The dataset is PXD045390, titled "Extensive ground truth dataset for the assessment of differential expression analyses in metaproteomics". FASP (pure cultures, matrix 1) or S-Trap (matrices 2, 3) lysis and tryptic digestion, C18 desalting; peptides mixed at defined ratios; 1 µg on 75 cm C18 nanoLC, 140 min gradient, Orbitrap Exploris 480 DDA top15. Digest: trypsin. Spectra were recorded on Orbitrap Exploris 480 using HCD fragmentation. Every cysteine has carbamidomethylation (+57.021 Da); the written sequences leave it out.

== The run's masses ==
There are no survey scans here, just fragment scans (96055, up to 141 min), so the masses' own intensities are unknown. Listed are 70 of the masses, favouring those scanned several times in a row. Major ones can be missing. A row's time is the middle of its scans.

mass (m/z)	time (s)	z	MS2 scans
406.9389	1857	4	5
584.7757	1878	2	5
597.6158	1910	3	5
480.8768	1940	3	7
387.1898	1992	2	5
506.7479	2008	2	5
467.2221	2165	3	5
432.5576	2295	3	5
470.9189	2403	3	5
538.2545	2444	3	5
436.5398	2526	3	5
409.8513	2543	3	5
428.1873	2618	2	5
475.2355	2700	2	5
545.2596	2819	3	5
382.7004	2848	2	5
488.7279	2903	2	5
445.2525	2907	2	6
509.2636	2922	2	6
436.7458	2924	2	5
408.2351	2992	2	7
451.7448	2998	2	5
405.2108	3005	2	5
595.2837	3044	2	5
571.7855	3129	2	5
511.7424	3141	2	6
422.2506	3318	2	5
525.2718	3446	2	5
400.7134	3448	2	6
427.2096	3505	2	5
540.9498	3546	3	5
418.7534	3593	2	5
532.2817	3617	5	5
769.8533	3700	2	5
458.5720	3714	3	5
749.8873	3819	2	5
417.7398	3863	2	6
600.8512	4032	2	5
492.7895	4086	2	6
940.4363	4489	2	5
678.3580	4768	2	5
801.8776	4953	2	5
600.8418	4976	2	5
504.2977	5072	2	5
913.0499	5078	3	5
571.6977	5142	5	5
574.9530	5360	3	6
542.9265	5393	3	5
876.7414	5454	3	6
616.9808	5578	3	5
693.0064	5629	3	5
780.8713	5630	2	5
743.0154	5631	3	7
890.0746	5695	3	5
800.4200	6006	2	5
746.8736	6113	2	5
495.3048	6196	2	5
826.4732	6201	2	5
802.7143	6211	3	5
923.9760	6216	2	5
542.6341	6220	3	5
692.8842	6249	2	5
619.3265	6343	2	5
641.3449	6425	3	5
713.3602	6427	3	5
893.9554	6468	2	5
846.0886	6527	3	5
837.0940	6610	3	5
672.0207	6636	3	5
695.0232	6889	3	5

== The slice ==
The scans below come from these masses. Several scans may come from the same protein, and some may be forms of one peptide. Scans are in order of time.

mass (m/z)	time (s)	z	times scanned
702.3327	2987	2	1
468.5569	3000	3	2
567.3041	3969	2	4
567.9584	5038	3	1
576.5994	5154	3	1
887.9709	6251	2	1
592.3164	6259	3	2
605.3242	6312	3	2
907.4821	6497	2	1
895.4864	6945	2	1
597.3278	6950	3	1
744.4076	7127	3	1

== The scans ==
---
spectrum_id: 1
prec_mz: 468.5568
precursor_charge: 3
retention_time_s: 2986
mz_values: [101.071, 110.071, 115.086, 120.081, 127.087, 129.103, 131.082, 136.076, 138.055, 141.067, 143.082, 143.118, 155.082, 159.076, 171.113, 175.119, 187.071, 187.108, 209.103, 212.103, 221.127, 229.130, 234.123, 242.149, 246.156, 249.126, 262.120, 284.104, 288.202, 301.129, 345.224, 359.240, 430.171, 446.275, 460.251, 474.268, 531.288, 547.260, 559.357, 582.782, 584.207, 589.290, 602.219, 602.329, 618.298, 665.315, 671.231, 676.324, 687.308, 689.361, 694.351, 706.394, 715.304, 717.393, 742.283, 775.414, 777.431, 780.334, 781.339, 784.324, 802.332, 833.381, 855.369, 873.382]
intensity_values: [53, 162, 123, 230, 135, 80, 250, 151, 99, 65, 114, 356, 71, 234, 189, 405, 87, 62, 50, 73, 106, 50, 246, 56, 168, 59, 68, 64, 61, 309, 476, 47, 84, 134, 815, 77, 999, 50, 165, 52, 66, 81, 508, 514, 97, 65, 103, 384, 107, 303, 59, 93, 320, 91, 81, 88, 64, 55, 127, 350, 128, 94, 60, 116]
Annotation: {"y1+": 175.12, "y2+": 246.16, "y3+": 345.22, "y4+": 460.25, "y5+": 531.29, "y6+": 602.33, "y7+": 689.36, "b2+": 301.13, "b3+": 430.17, "b5+": 602.22, "b6+": 715.30, "b7+": 802.33, "b8+": 873.38, "y2-NH3+": 229.13, "b5-H2O+": 584.21, "b7-H2O+": 784.32, "b8-H2O+": 855.37, "a6+": 687.31, "int. AA-CO": 115.09, "int. SA-CO": 131.08, "int. SA-H2O": 141.07, "int. AA": 143.08, "int. VA-CO": 143.12, "int. SA": 159.08, "int. VA": 171.11, "int. EG": 187.07, "H immonium": 110.07, "Y immonium": 136.08}
Best match: YHEGDISAADVAR [99%]
Source protein: Ribonuclease (RL0104, Q1MN60, Rhizobium johnstonii)

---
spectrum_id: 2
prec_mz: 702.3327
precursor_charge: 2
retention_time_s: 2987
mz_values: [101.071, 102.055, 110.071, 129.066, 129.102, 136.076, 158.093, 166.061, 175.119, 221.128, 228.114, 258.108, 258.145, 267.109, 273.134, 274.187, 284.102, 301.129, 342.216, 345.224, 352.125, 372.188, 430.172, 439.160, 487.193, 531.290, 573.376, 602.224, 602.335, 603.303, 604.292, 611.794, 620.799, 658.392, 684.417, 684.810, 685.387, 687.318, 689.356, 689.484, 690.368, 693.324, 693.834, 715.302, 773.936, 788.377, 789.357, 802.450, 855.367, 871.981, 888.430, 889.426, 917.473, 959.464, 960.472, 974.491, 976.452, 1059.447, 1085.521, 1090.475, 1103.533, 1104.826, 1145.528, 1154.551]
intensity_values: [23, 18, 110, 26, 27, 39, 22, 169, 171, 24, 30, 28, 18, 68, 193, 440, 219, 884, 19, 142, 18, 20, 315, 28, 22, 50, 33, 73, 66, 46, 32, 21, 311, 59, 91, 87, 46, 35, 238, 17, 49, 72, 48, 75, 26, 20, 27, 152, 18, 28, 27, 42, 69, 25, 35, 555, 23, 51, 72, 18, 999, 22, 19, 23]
The same neutral mass as scan 1, in a different charge state and at about the same time. The peaks in common include scan 1's b2+, b3+, b5+, b6+, y1+, y3+, y5+ and y7+.
Annotation: {"y1+": 175.12, "y3+": 345.22, "y5+": 531.29, "y7+": 689.36, "y9+": 917.47, "y10+": 974.49, "y11+": 1103.53, "y12++": 620.80, "b2+": 301.13, "b3+": 430.17, "b4+": 487.19, "b5+": 602.22, "b6+": 715.30, "b10+": 1059.45, "y1-NH3+": 158.09, "y11-H2O+": 1085.52, "y12-H2O++": 611.79, "b8-H2O+": 855.37, "a2+": 273.13, "parent-H2O++": 693.32, "int. AAD": 258.11, "int. HE": 267.11, "int. HEGD": 439.16, "E immonium": 102.06, "H immonium": 110.07, "Y immonium": 136.08}
Best match: YHEGDISAADVAR [99%]
Source protein: Ribonuclease (RL0104, Q1MN60, Rhizobium johnstonii)

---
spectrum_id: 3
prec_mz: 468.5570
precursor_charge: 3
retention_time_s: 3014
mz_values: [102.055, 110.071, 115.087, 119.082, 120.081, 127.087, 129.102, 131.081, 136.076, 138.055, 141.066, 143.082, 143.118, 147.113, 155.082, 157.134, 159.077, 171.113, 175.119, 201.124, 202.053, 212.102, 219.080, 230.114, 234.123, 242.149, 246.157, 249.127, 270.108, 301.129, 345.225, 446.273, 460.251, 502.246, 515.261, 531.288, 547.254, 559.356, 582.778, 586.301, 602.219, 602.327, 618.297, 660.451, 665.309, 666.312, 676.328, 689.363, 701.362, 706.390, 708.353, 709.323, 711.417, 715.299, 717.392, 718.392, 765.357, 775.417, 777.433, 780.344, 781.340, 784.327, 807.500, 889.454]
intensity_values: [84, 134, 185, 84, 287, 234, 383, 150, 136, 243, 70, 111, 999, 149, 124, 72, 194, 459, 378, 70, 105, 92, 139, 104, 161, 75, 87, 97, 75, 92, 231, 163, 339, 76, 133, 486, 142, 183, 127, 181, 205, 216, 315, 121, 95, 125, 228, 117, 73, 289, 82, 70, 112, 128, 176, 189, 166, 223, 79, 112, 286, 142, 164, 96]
Same precursor as scan 1 and at about the same time. The peaks in common include scan 1's b6+, y1+, y2+, y3+, y4+, y5+, y6+ and y7+.
Annotation: {"y1+": 175.12, "y2+": 246.16, "y3+": 345.23, "y4+": 460.25, "y5+": 531.29, "y6+": 602.33, "y7+": 689.36, "b2+": 301.13, "b5+": 602.22, "b6+": 715.30, "b7-H2O+": 784.33, "int. SAA-H2O": 212.10, "int. SAA": 230.11, "E immonium": 102.06, "H immonium": 110.07, "Y immonium": 136.08}
Best match: YHEGDISAADVAR [99%]
Source protein: Ribonuclease (RL0104, Q1MN60, Rhizobium johnstonii)

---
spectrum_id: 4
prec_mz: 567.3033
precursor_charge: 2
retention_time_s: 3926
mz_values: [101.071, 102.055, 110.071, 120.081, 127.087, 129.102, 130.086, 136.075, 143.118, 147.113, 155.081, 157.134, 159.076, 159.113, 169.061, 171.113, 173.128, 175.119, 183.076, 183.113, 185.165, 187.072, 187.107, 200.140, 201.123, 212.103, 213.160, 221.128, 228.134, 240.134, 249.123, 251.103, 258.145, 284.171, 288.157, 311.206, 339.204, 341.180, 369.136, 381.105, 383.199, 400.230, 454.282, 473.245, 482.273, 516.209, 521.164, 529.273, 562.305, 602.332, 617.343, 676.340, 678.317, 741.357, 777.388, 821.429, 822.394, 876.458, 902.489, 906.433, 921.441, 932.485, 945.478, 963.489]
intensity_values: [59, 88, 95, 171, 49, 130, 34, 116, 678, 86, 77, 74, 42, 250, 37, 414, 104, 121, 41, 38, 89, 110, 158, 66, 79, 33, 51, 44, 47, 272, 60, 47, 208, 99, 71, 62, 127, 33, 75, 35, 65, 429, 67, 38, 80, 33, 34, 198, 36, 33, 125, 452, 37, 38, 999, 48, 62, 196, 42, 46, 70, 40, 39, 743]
Annotation: {"y1+": 175.12, "y4+": 400.23, "y5+": 529.27, "y6+": 676.34, "y7+": 777.39, "y8+": 876.46, "y9+": 963.49, "b2+": 171.11, "b3+": 258.15, "y9-H2O+": 945.48, "y9-H2O++": 473.25, "b3-H2O+": 240.13, "b4-H2O+": 339.20, "a2+": 143.12, "int. PG-CO": 127.09, "int. PG": 155.08, "int. VS-CO": 159.11, "int. VT-CO": 173.13, "int. VT-H2O": 183.11, "int. VS": 187.11, "int. VT": 201.12, "int. TF-CO": 221.13, "int. TF": 249.12, "int. SVT": 288.16, "E immonium": 102.06, "F immonium": 120.08}
Best match: AVSVTFEPGAR [99%]
Source protein: Cupin type-2 domain-containing protein (RL1695, Q1MIM0, Rhizobium johnstonii)

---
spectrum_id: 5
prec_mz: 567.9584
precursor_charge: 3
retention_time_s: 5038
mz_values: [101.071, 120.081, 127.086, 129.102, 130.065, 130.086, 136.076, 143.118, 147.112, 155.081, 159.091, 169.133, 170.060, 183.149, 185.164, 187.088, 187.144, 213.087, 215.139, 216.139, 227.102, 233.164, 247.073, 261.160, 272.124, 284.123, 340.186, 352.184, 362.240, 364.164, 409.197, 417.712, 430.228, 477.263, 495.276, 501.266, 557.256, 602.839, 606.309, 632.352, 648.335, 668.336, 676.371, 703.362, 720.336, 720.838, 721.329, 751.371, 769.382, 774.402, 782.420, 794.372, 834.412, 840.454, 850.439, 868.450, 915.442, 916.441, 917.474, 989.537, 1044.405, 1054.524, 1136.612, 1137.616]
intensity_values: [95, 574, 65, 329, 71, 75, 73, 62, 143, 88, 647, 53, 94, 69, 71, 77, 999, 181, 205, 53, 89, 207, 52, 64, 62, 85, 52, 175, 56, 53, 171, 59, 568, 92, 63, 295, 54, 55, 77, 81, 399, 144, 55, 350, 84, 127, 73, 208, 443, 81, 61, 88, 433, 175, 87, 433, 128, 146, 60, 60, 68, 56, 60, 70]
Annotation: {"y1+": 147.11, "y4+": 430.23, "y5+": 501.27, "y6+": 648.34, "y7+": 834.41, "y7++": 417.71, "b6+": 668.34, "b7+": 769.38, "b8+": 868.45, "b9+": 1054.52, "y1-H2O+": 129.10, "y1-NH3+": 130.09, "y2-NH3++": 130.07, "y7-NH3++": 409.20, "b7-H2O+": 751.37, "b8-H2O+": 850.44, "a2+": 215.14, "a8+": 840.45, "int. PG-CO": 127.09, "int. PG": 155.08, "int. PGE": 284.12, "F immonium": 120.08, "W immonium": 159.09}
Best match: EIRPGDTVWFAPGEK [99%]
Source protein: Cupin type-2 domain-containing protein (RL1695, Q1MIM0, Rhizobium johnstonii)
Looks chimeric with: TIGDVLKHPELFPDPEDSKK (4+), giving y3+ 362.24, y4+ 477.26, y5+ 606.31, y6+ 703.36, y8+ 915.44

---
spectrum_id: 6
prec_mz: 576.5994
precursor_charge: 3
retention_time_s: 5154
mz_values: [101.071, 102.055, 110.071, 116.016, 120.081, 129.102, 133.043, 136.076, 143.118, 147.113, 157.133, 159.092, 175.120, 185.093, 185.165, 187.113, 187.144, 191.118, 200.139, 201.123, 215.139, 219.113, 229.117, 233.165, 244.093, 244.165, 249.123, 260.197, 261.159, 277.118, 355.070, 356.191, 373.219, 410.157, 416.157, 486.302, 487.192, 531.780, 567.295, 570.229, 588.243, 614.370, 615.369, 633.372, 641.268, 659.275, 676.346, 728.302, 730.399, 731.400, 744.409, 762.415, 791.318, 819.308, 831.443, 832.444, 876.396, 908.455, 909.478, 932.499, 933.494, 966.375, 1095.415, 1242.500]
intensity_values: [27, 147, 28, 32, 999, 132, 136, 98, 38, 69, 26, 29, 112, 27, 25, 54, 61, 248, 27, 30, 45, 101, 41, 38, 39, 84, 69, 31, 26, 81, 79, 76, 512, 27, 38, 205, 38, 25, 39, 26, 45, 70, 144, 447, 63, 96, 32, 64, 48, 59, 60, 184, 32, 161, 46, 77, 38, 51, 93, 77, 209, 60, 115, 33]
Annotation: {"y1+": 175.12, "y3+": 373.22, "y3++": 187.11, "y4+": 486.30, "y5+": 633.37, "y6+": 762.42, "y7+": 909.48, "b3+": 416.16, "b4+": 487.19, "b5+": 588.24, "b6+": 659.28, "b7+": 819.31, "b7++": 410.16, "b8+": 966.38, "b9+": 1095.42, "b10+": 1242.50, "y3-NH3+": 356.19, "y6-H2O+": 744.41, "b5-H2O+": 570.23, "b6-H2O+": 641.27, "a7+": 791.32, "int. FL-CO": 233.17, "int. FE-CO": 249.12, "int. FL": 261.16, "int. FE": 277.12, "E immonium": 102.06, "H immonium": 110.07, "F immonium": 120.08, "C(cam) immonium": 133.04, "Y immonium": 136.08}
Best match: YDHATACFEFLPTR [99%]
Source protein: Ribonuclease (RL0104, Q1MN60, Rhizobium johnstonii)

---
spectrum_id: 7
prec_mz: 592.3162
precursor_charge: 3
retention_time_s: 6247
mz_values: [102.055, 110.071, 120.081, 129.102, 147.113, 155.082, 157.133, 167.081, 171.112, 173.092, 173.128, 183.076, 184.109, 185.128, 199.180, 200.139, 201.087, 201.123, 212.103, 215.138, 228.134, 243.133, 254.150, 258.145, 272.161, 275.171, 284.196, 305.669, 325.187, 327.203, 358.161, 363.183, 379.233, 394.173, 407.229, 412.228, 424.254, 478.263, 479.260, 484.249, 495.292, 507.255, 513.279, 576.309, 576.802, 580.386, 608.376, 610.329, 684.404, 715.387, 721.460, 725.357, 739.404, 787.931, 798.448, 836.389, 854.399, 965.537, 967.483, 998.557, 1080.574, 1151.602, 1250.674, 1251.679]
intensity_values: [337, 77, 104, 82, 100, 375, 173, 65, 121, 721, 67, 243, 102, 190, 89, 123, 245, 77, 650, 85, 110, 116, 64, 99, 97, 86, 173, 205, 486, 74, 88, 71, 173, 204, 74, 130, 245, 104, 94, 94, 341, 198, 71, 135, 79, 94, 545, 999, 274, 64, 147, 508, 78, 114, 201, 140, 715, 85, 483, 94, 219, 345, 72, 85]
Annotation: {"y1+": 147.11, "y2+": 275.17, "y3+": 412.23, "y4+": 513.28, "y5+": 610.33, "y5++": 305.67, "y6+": 725.36, "y6++": 363.18, "y7+": 854.40, "y8+": 967.48, "y8++": 484.25, "y9+": 1080.57, "y10+": 1151.60, "y10++": 576.31, "y11+": 1250.67, "y13++": 739.40, "y14++": 787.93, "b2+": 201.09, "y1-H2O+": 129.10, "y2-NH3+": 258.15, "y7-H2O+": 836.39, "b2-H2O+": 183.08, "b4-H2O+": 394.17, "b5-H2O+": 507.26, "a1+": 102.06, "a2+": 173.09, "int. VA": 171.11, "int. PN-CO": 184.11, "int. NL-CO": 200.14, "int. PN": 212.10, "int. LE-CO": 215.14, "int. NL": 228.13, "int. LE": 243.13, "int. LVA": 284.20, "int. PNL": 325.19, "int. NLV": 327.20, "int. LED": 358.16, "int. PNLV": 424.25, "int. PNLVA": 495.29, "int. PNLVAL": 608.38, "H immonium": 110.07, "y11+ 13C": 1251.68}
Best match: EAPNLVALLEDPTHQK [99%]
Source protein: Ribonuclease (RL0104, Q1MN60, Rhizobium johnstonii)
Looks chimeric with: LASINPADLLR (2+), giving b2+ 185.13, b3+ 272.16, y6+ 684.40, y7+ 798.45, y9+ 998.56

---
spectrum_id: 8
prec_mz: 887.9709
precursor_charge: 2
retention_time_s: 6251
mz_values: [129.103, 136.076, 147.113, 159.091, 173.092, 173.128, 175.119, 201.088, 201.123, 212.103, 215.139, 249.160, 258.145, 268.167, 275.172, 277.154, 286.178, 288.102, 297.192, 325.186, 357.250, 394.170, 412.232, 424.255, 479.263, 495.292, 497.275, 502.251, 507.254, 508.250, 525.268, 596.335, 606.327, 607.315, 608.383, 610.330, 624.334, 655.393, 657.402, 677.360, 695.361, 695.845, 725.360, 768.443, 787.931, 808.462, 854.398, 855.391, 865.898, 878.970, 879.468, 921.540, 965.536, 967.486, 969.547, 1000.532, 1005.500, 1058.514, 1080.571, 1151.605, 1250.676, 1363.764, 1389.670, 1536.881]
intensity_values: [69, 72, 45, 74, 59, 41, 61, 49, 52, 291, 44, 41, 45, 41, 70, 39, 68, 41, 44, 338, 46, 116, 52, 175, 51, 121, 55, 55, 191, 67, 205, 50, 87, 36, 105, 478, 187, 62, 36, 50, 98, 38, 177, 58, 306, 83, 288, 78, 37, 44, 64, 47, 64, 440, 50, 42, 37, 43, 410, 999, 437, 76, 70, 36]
The same neutral mass as scan 7, at another charge and at about the same time. The peaks in common include that scan's y5+, y6+, y7+, y8+, y9+, y10+, y11+ and y14++.
Annotation: {"y1+": 147.11, "y2+": 275.17, "y3+": 412.23, "y5+": 610.33, "y6+": 725.36, "y7+": 854.40, "y8+": 967.49, "y9+": 1080.57, "y10+": 1151.61, "y11+": 1250.68, "y12+": 1363.76, "y14++": 787.93, "b2+": 201.09, "b5+": 525.27, "b6+": 624.33, "b8+": 808.46, "b9+": 921.54, "y1-H2O+": 129.10, "y2-NH3+": 258.15, "b4-H2O+": 394.17, "b5-H2O+": 507.25, "b6-H2O+": 606.33, "b6-NH3+": 607.32, "b7-H2O+": 677.36, "a2+": 173.09, "a5+": 497.28, "parent-H2O++": 878.97, "parent-NH3++": 879.47, "int. PN": 212.10, "int. PNL": 325.19, "int. PNLV": 424.26, "int. PNLVA": 495.29}
Best match: EAPNLVALLEDPTHQK [99%]
Source protein: Ribonuclease (RL0104, Q1MN60, Rhizobium johnstonii)

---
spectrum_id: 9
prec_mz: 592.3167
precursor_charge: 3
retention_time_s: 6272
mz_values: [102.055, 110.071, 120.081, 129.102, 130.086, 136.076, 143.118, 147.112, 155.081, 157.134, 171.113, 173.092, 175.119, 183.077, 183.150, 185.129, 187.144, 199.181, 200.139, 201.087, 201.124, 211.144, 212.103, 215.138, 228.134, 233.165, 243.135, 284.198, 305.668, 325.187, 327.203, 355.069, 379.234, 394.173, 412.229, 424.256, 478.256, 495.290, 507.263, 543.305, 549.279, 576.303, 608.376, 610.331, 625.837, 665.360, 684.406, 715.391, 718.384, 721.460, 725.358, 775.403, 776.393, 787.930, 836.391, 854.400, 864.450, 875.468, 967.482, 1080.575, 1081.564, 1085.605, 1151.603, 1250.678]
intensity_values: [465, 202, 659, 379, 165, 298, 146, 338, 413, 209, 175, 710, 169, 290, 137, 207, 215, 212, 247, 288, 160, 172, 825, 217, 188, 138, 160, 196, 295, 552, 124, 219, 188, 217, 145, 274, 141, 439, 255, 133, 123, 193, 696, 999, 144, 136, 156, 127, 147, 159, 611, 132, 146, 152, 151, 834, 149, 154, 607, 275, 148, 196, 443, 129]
The same neutral mass as scan 8, at another charge and at about the same time. Shared peaks include that scan's y5+, y6+, y7+, y8+, y9+, y10+, y11+ and y14++.
Annotation: {"y1+": 147.11, "y3+": 412.23, "y5+": 610.33, "y5++": 305.67, "y6+": 725.36, "y7+": 854.40, "y8+": 967.48, "y9+": 1080.58, "y10+": 1151.60, "y10++": 576.30, "y11+": 1250.68, "y11++": 625.84, "y14++": 787.93, "b2+": 201.09, "y1-H2O+": 129.10, "y1-NH3+": 130.09, "y7-H2O+": 836.39, "b2-H2O+": 183.08, "b4-H2O+": 394.17, "a1+": 102.06, "a2+": 173.09, "int. VA-CO": 143.12, "int. AL-CO": 157.13, "int. VA": 171.11, "int. AL": 185.13, "int. NL-CO": 200.14, "int. PN": 212.10, "int. LE-CO": 215.14, "int. NL": 228.13, "int. LE": 243.14, "int. LVA": 284.20, "int. PNL": 325.19, "int. NLV": 327.20, "int. PNLV": 424.26, "int. PNLVA": 495.29, "int. PNLVAL": 608.38, "H immonium": 110.07}
Best match: EAPNLVALLEDPTHQK [99%]
Source protein: Ribonuclease (RL0104, Q1MN60, Rhizobium johnstonii)

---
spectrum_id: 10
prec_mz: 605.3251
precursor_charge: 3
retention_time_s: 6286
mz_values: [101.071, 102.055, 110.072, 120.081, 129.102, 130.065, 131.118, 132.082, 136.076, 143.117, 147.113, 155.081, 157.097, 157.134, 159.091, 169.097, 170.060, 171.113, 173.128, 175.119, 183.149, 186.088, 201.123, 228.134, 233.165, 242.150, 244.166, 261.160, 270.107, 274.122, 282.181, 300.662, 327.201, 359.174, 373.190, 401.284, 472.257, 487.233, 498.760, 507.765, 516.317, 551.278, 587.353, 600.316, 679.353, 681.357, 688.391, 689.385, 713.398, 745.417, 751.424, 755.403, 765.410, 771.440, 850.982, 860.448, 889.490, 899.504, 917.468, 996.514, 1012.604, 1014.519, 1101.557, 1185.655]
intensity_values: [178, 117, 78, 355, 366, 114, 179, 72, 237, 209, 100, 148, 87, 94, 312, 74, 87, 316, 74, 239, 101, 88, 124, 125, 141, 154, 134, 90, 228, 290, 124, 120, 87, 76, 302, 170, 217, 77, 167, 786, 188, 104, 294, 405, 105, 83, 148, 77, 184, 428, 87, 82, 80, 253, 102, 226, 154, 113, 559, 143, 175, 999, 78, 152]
Annotation: {"y1+": 175.12, "y3+": 401.28, "y4+": 516.32, "y5+": 587.35, "y6+": 688.39, "y7+": 745.42, "y8+": 860.45, "y9+": 917.47, "y10+": 1014.52, "y10++": 507.77, "y11+": 1101.56, "y11++": 551.28, "b2+": 274.12, "b3+": 373.19, "b4+": 472.26, "b5+": 600.32, "b6+": 713.40, "y10-H2O+": 996.51, "y10-H2O++": 498.76, "int. PG": 155.08, "int. LS-CO": 173.13, "int. LS": 201.12, "int. VQ": 228.13, "int. QL": 242.15, "int. PGD": 270.11, "int. VVQ": 327.20, "int. CVV": 359.17, "int. CVVQ": 487.23, "Q immonium": 101.07}
Best match: LCVVQLSPGDGTADIIR [90%]
Source protein: Ribonuclease (RL0104, Q1MN60, Rhizobium johnstonii)

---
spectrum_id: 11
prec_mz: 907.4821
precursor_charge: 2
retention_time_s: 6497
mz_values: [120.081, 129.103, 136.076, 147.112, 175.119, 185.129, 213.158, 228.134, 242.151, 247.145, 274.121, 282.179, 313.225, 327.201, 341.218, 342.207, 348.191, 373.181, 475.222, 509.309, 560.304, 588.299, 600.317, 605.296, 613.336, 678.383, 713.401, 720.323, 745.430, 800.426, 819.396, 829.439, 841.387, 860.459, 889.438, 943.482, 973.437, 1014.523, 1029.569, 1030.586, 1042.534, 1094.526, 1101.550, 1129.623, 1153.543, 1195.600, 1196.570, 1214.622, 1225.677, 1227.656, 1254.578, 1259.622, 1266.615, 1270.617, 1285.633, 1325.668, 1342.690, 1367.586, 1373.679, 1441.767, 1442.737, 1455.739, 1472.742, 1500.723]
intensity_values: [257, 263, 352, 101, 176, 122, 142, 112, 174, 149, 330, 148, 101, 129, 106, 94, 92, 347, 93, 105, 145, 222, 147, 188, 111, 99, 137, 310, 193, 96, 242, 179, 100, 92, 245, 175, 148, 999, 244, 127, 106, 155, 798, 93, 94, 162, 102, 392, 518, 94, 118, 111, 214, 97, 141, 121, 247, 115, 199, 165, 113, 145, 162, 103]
Same neutral mass as scan 10, at another charge, but 4 min later. The peaks in common include that scan's b2+, b5+, b6+, y1+, y7+, y8+, y10+ and y11+.
Annotation: {"y1+": 175.12, "y7+": 745.43, "y8+": 860.46, "y10+": 1014.52, "y11+": 1101.55, "y12+": 1214.62, "y13+": 1342.69, "y14+": 1441.77, "b2+": 274.12, "b5+": 600.32, "b6+": 713.40, "b7+": 800.43, "y13-NH3+": 1325.67, "int. VVQ": 327.20, "int. VQL": 341.22}
Best match: LCVVQLSPGDGTADIIR [99%]
Source protein: Ribonuclease (RL0104, Q1MN60, Rhizobium johnstonii)
Looks chimeric with: VFIGLENVNPDNLTAAK (2+), giving y1+ 147.11, b2+ 247.15, y8+ 829.44, y9+ 943.48, y12+ 1285.63, y14+ 1455.74

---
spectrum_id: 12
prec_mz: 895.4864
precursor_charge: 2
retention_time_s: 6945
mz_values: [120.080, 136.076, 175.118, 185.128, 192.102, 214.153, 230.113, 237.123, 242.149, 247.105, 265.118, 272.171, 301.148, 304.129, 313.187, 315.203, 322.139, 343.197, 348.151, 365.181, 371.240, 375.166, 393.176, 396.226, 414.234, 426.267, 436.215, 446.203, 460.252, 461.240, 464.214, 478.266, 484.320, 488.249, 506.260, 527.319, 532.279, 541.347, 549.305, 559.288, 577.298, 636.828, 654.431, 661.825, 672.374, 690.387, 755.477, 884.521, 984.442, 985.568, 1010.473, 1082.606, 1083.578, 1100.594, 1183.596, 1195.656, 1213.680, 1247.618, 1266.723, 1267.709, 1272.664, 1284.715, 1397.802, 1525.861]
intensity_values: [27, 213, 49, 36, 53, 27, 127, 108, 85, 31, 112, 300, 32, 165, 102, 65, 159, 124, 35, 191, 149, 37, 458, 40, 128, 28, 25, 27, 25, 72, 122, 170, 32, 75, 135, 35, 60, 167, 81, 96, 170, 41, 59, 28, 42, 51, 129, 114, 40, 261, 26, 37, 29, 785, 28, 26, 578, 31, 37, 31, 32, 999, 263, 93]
Annotation: {"y1+": 175.12, "y2+": 272.17, "y3+": 371.24, "y4+": 484.32, "y5+": 541.35, "y6+": 654.43, "y7+": 755.48, "y8+": 884.52, "y9+": 985.57, "y10+": 1100.59, "y11+": 1213.68, "y12+": 1284.72, "y13+": 1397.80, "y15+": 1525.86, "b2+": 265.12, "b3+": 322.14, "b4+": 393.18, "b5+": 506.26, "b6+": 577.30, "b7+": 690.39, "b2-H2O+": 247.11, "b3-H2O+": 304.13, "b4-H2O+": 375.17, "b5-H2O+": 488.25, "b6-H2O+": 559.29, "b7-H2O+": 672.37, "a2+": 237.12, "a4+": 365.18, "a5+": 478.27, "a6+": 549.31, "int. AI": 185.13, "int. TGA": 230.11, "int. GAI": 242.15, "int. GAIA": 313.19, "int. TGAI": 343.20, "Y immonium": 136.08}
Best match: YTGAIAIDTETLGLVPR [99%]
Source protein: Ribonuclease (RL0104, Q1MN60, Rhizobium johnstonii)

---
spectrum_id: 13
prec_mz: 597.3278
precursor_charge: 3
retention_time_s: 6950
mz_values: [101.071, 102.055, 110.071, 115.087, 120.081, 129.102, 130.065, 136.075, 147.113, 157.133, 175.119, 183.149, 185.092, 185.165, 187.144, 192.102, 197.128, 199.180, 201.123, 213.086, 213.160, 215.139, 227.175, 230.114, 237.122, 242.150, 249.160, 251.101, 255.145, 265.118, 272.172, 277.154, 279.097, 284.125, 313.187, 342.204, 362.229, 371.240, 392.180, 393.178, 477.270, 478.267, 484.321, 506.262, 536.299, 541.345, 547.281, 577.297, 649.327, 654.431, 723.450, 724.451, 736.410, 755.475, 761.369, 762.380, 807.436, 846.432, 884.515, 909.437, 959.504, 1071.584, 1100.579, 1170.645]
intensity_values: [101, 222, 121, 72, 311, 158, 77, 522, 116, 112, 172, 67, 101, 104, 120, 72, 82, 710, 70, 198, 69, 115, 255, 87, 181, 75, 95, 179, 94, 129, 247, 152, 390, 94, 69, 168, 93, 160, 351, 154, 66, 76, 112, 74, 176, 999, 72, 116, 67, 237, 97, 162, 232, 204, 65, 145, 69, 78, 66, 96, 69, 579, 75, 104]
Same neutral mass as scan 12, in a different charge state and at about the same time. The peaks in common include scan 12's y1+, y2+, y3+, y4+, y5+, y6+, y7+ and y8+.
Annotation: {"y1+": 175.12, "y2+": 272.17, "y3+": 371.24, "y4+": 484.32, "y5+": 541.35, "y6+": 654.43, "y7+": 755.48, "y8+": 884.52, "b2+": 265.12, "b4+": 393.18, "b5+": 506.26, "b6+": 577.30, "y2-NH3+": 255.15, "a2+": 237.12, "a5+": 478.27, "int. TGA": 230.11, "int. GAI": 242.15, "int. GAIA": 313.19, "E immonium": 102.06, "Y immonium": 136.08}
Best match: YTGAIAIDTETLGLVPR [99%]
Source protein: Ribonuclease (RL0104, Q1MN60, Rhizobium johnstonii)

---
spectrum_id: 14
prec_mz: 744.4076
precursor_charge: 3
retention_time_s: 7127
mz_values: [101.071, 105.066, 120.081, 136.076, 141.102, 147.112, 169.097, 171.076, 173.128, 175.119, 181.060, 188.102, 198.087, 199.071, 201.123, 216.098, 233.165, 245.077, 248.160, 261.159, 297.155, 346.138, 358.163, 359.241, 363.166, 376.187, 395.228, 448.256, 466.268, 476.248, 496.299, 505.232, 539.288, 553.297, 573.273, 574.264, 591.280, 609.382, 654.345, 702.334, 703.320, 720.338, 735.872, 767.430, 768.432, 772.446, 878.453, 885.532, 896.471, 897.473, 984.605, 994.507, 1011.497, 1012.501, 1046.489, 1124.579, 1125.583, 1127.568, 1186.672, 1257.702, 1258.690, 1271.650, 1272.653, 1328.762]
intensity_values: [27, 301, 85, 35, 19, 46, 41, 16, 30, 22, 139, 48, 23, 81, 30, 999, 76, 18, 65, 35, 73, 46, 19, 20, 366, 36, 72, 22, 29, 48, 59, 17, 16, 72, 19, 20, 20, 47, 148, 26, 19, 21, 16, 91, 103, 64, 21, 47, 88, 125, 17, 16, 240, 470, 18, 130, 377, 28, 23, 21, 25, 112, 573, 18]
Annotation: {"y1+": 175.12, "y3+": 359.24, "y4+": 496.30, "y5+": 609.38, "y6+": 772.45, "y7+": 885.53, "y8+": 984.61, "y11+": 1257.70, "b2+": 201.12, "a2+": 173.13, "Q immonium": 101.07, "Y immonium": 136.08}
Best match: LSPAQLEYAASDVLYLHALR selected as M+1 [90%]
Source protein: Ribonuclease (RL0104, Q1MN60, Rhizobium johnstonii)

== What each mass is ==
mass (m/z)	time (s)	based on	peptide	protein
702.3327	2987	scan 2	YHEGDISAADVAR	Ribonuclease (Q1MN60)
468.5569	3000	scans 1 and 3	YHEGDISAADVAR	Ribonuclease (Q1MN60)
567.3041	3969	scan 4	AVSVTFEPGAR	Cupin type-2 domain-containing protein (Q1MIM0)
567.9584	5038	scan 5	EIRPGDTVWFAPGEK	Cupin type-2 domain-containing protein (Q1MIM0)
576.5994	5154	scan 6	YDHATACFEFLPTR	Ribonuclease (Q1MN60)
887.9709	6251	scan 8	EAPNLVALLEDPTHQK	Ribonuclease (Q1MN60)
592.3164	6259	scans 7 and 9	EAPNLVALLEDPTHQK	Ribonuclease (Q1MN60)
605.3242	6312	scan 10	LCVVQLSPGDGTADIIR	Ribonuclease (Q1MN60)
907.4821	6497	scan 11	LCVVQLSPGDGTADIIR	Ribonuclease (Q1MN60)
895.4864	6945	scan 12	YTGAIAIDTETLGLVPR	Ribonuclease (Q1MN60)
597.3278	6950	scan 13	YTGAIAIDTETLGLVPR	Ribonuclease (Q1MN60)
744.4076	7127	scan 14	LSPAQLEYAASDVLYLHALR selected as M+1	Ribonuclease (Q1MN60)

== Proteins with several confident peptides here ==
- Scans 1, 2, 3, 6, 7, 8, 9, 10, 11, 12, 13 and 14: 6 peptides of Ribonuclease (RL0104, Q1MN60, Rhizobium johnstonii). These scans cover residues 7-36, 40-56, 63-78, 146-165 and 178-191 of its 208 residues.
- Scans 4 and 5: 2 peptides of Cupin type-2 domain-containing protein (RL1695, Q1MIM0, Rhizobium johnstonii). These scans cover residues 39-49 and 79-93 of its 133 residues.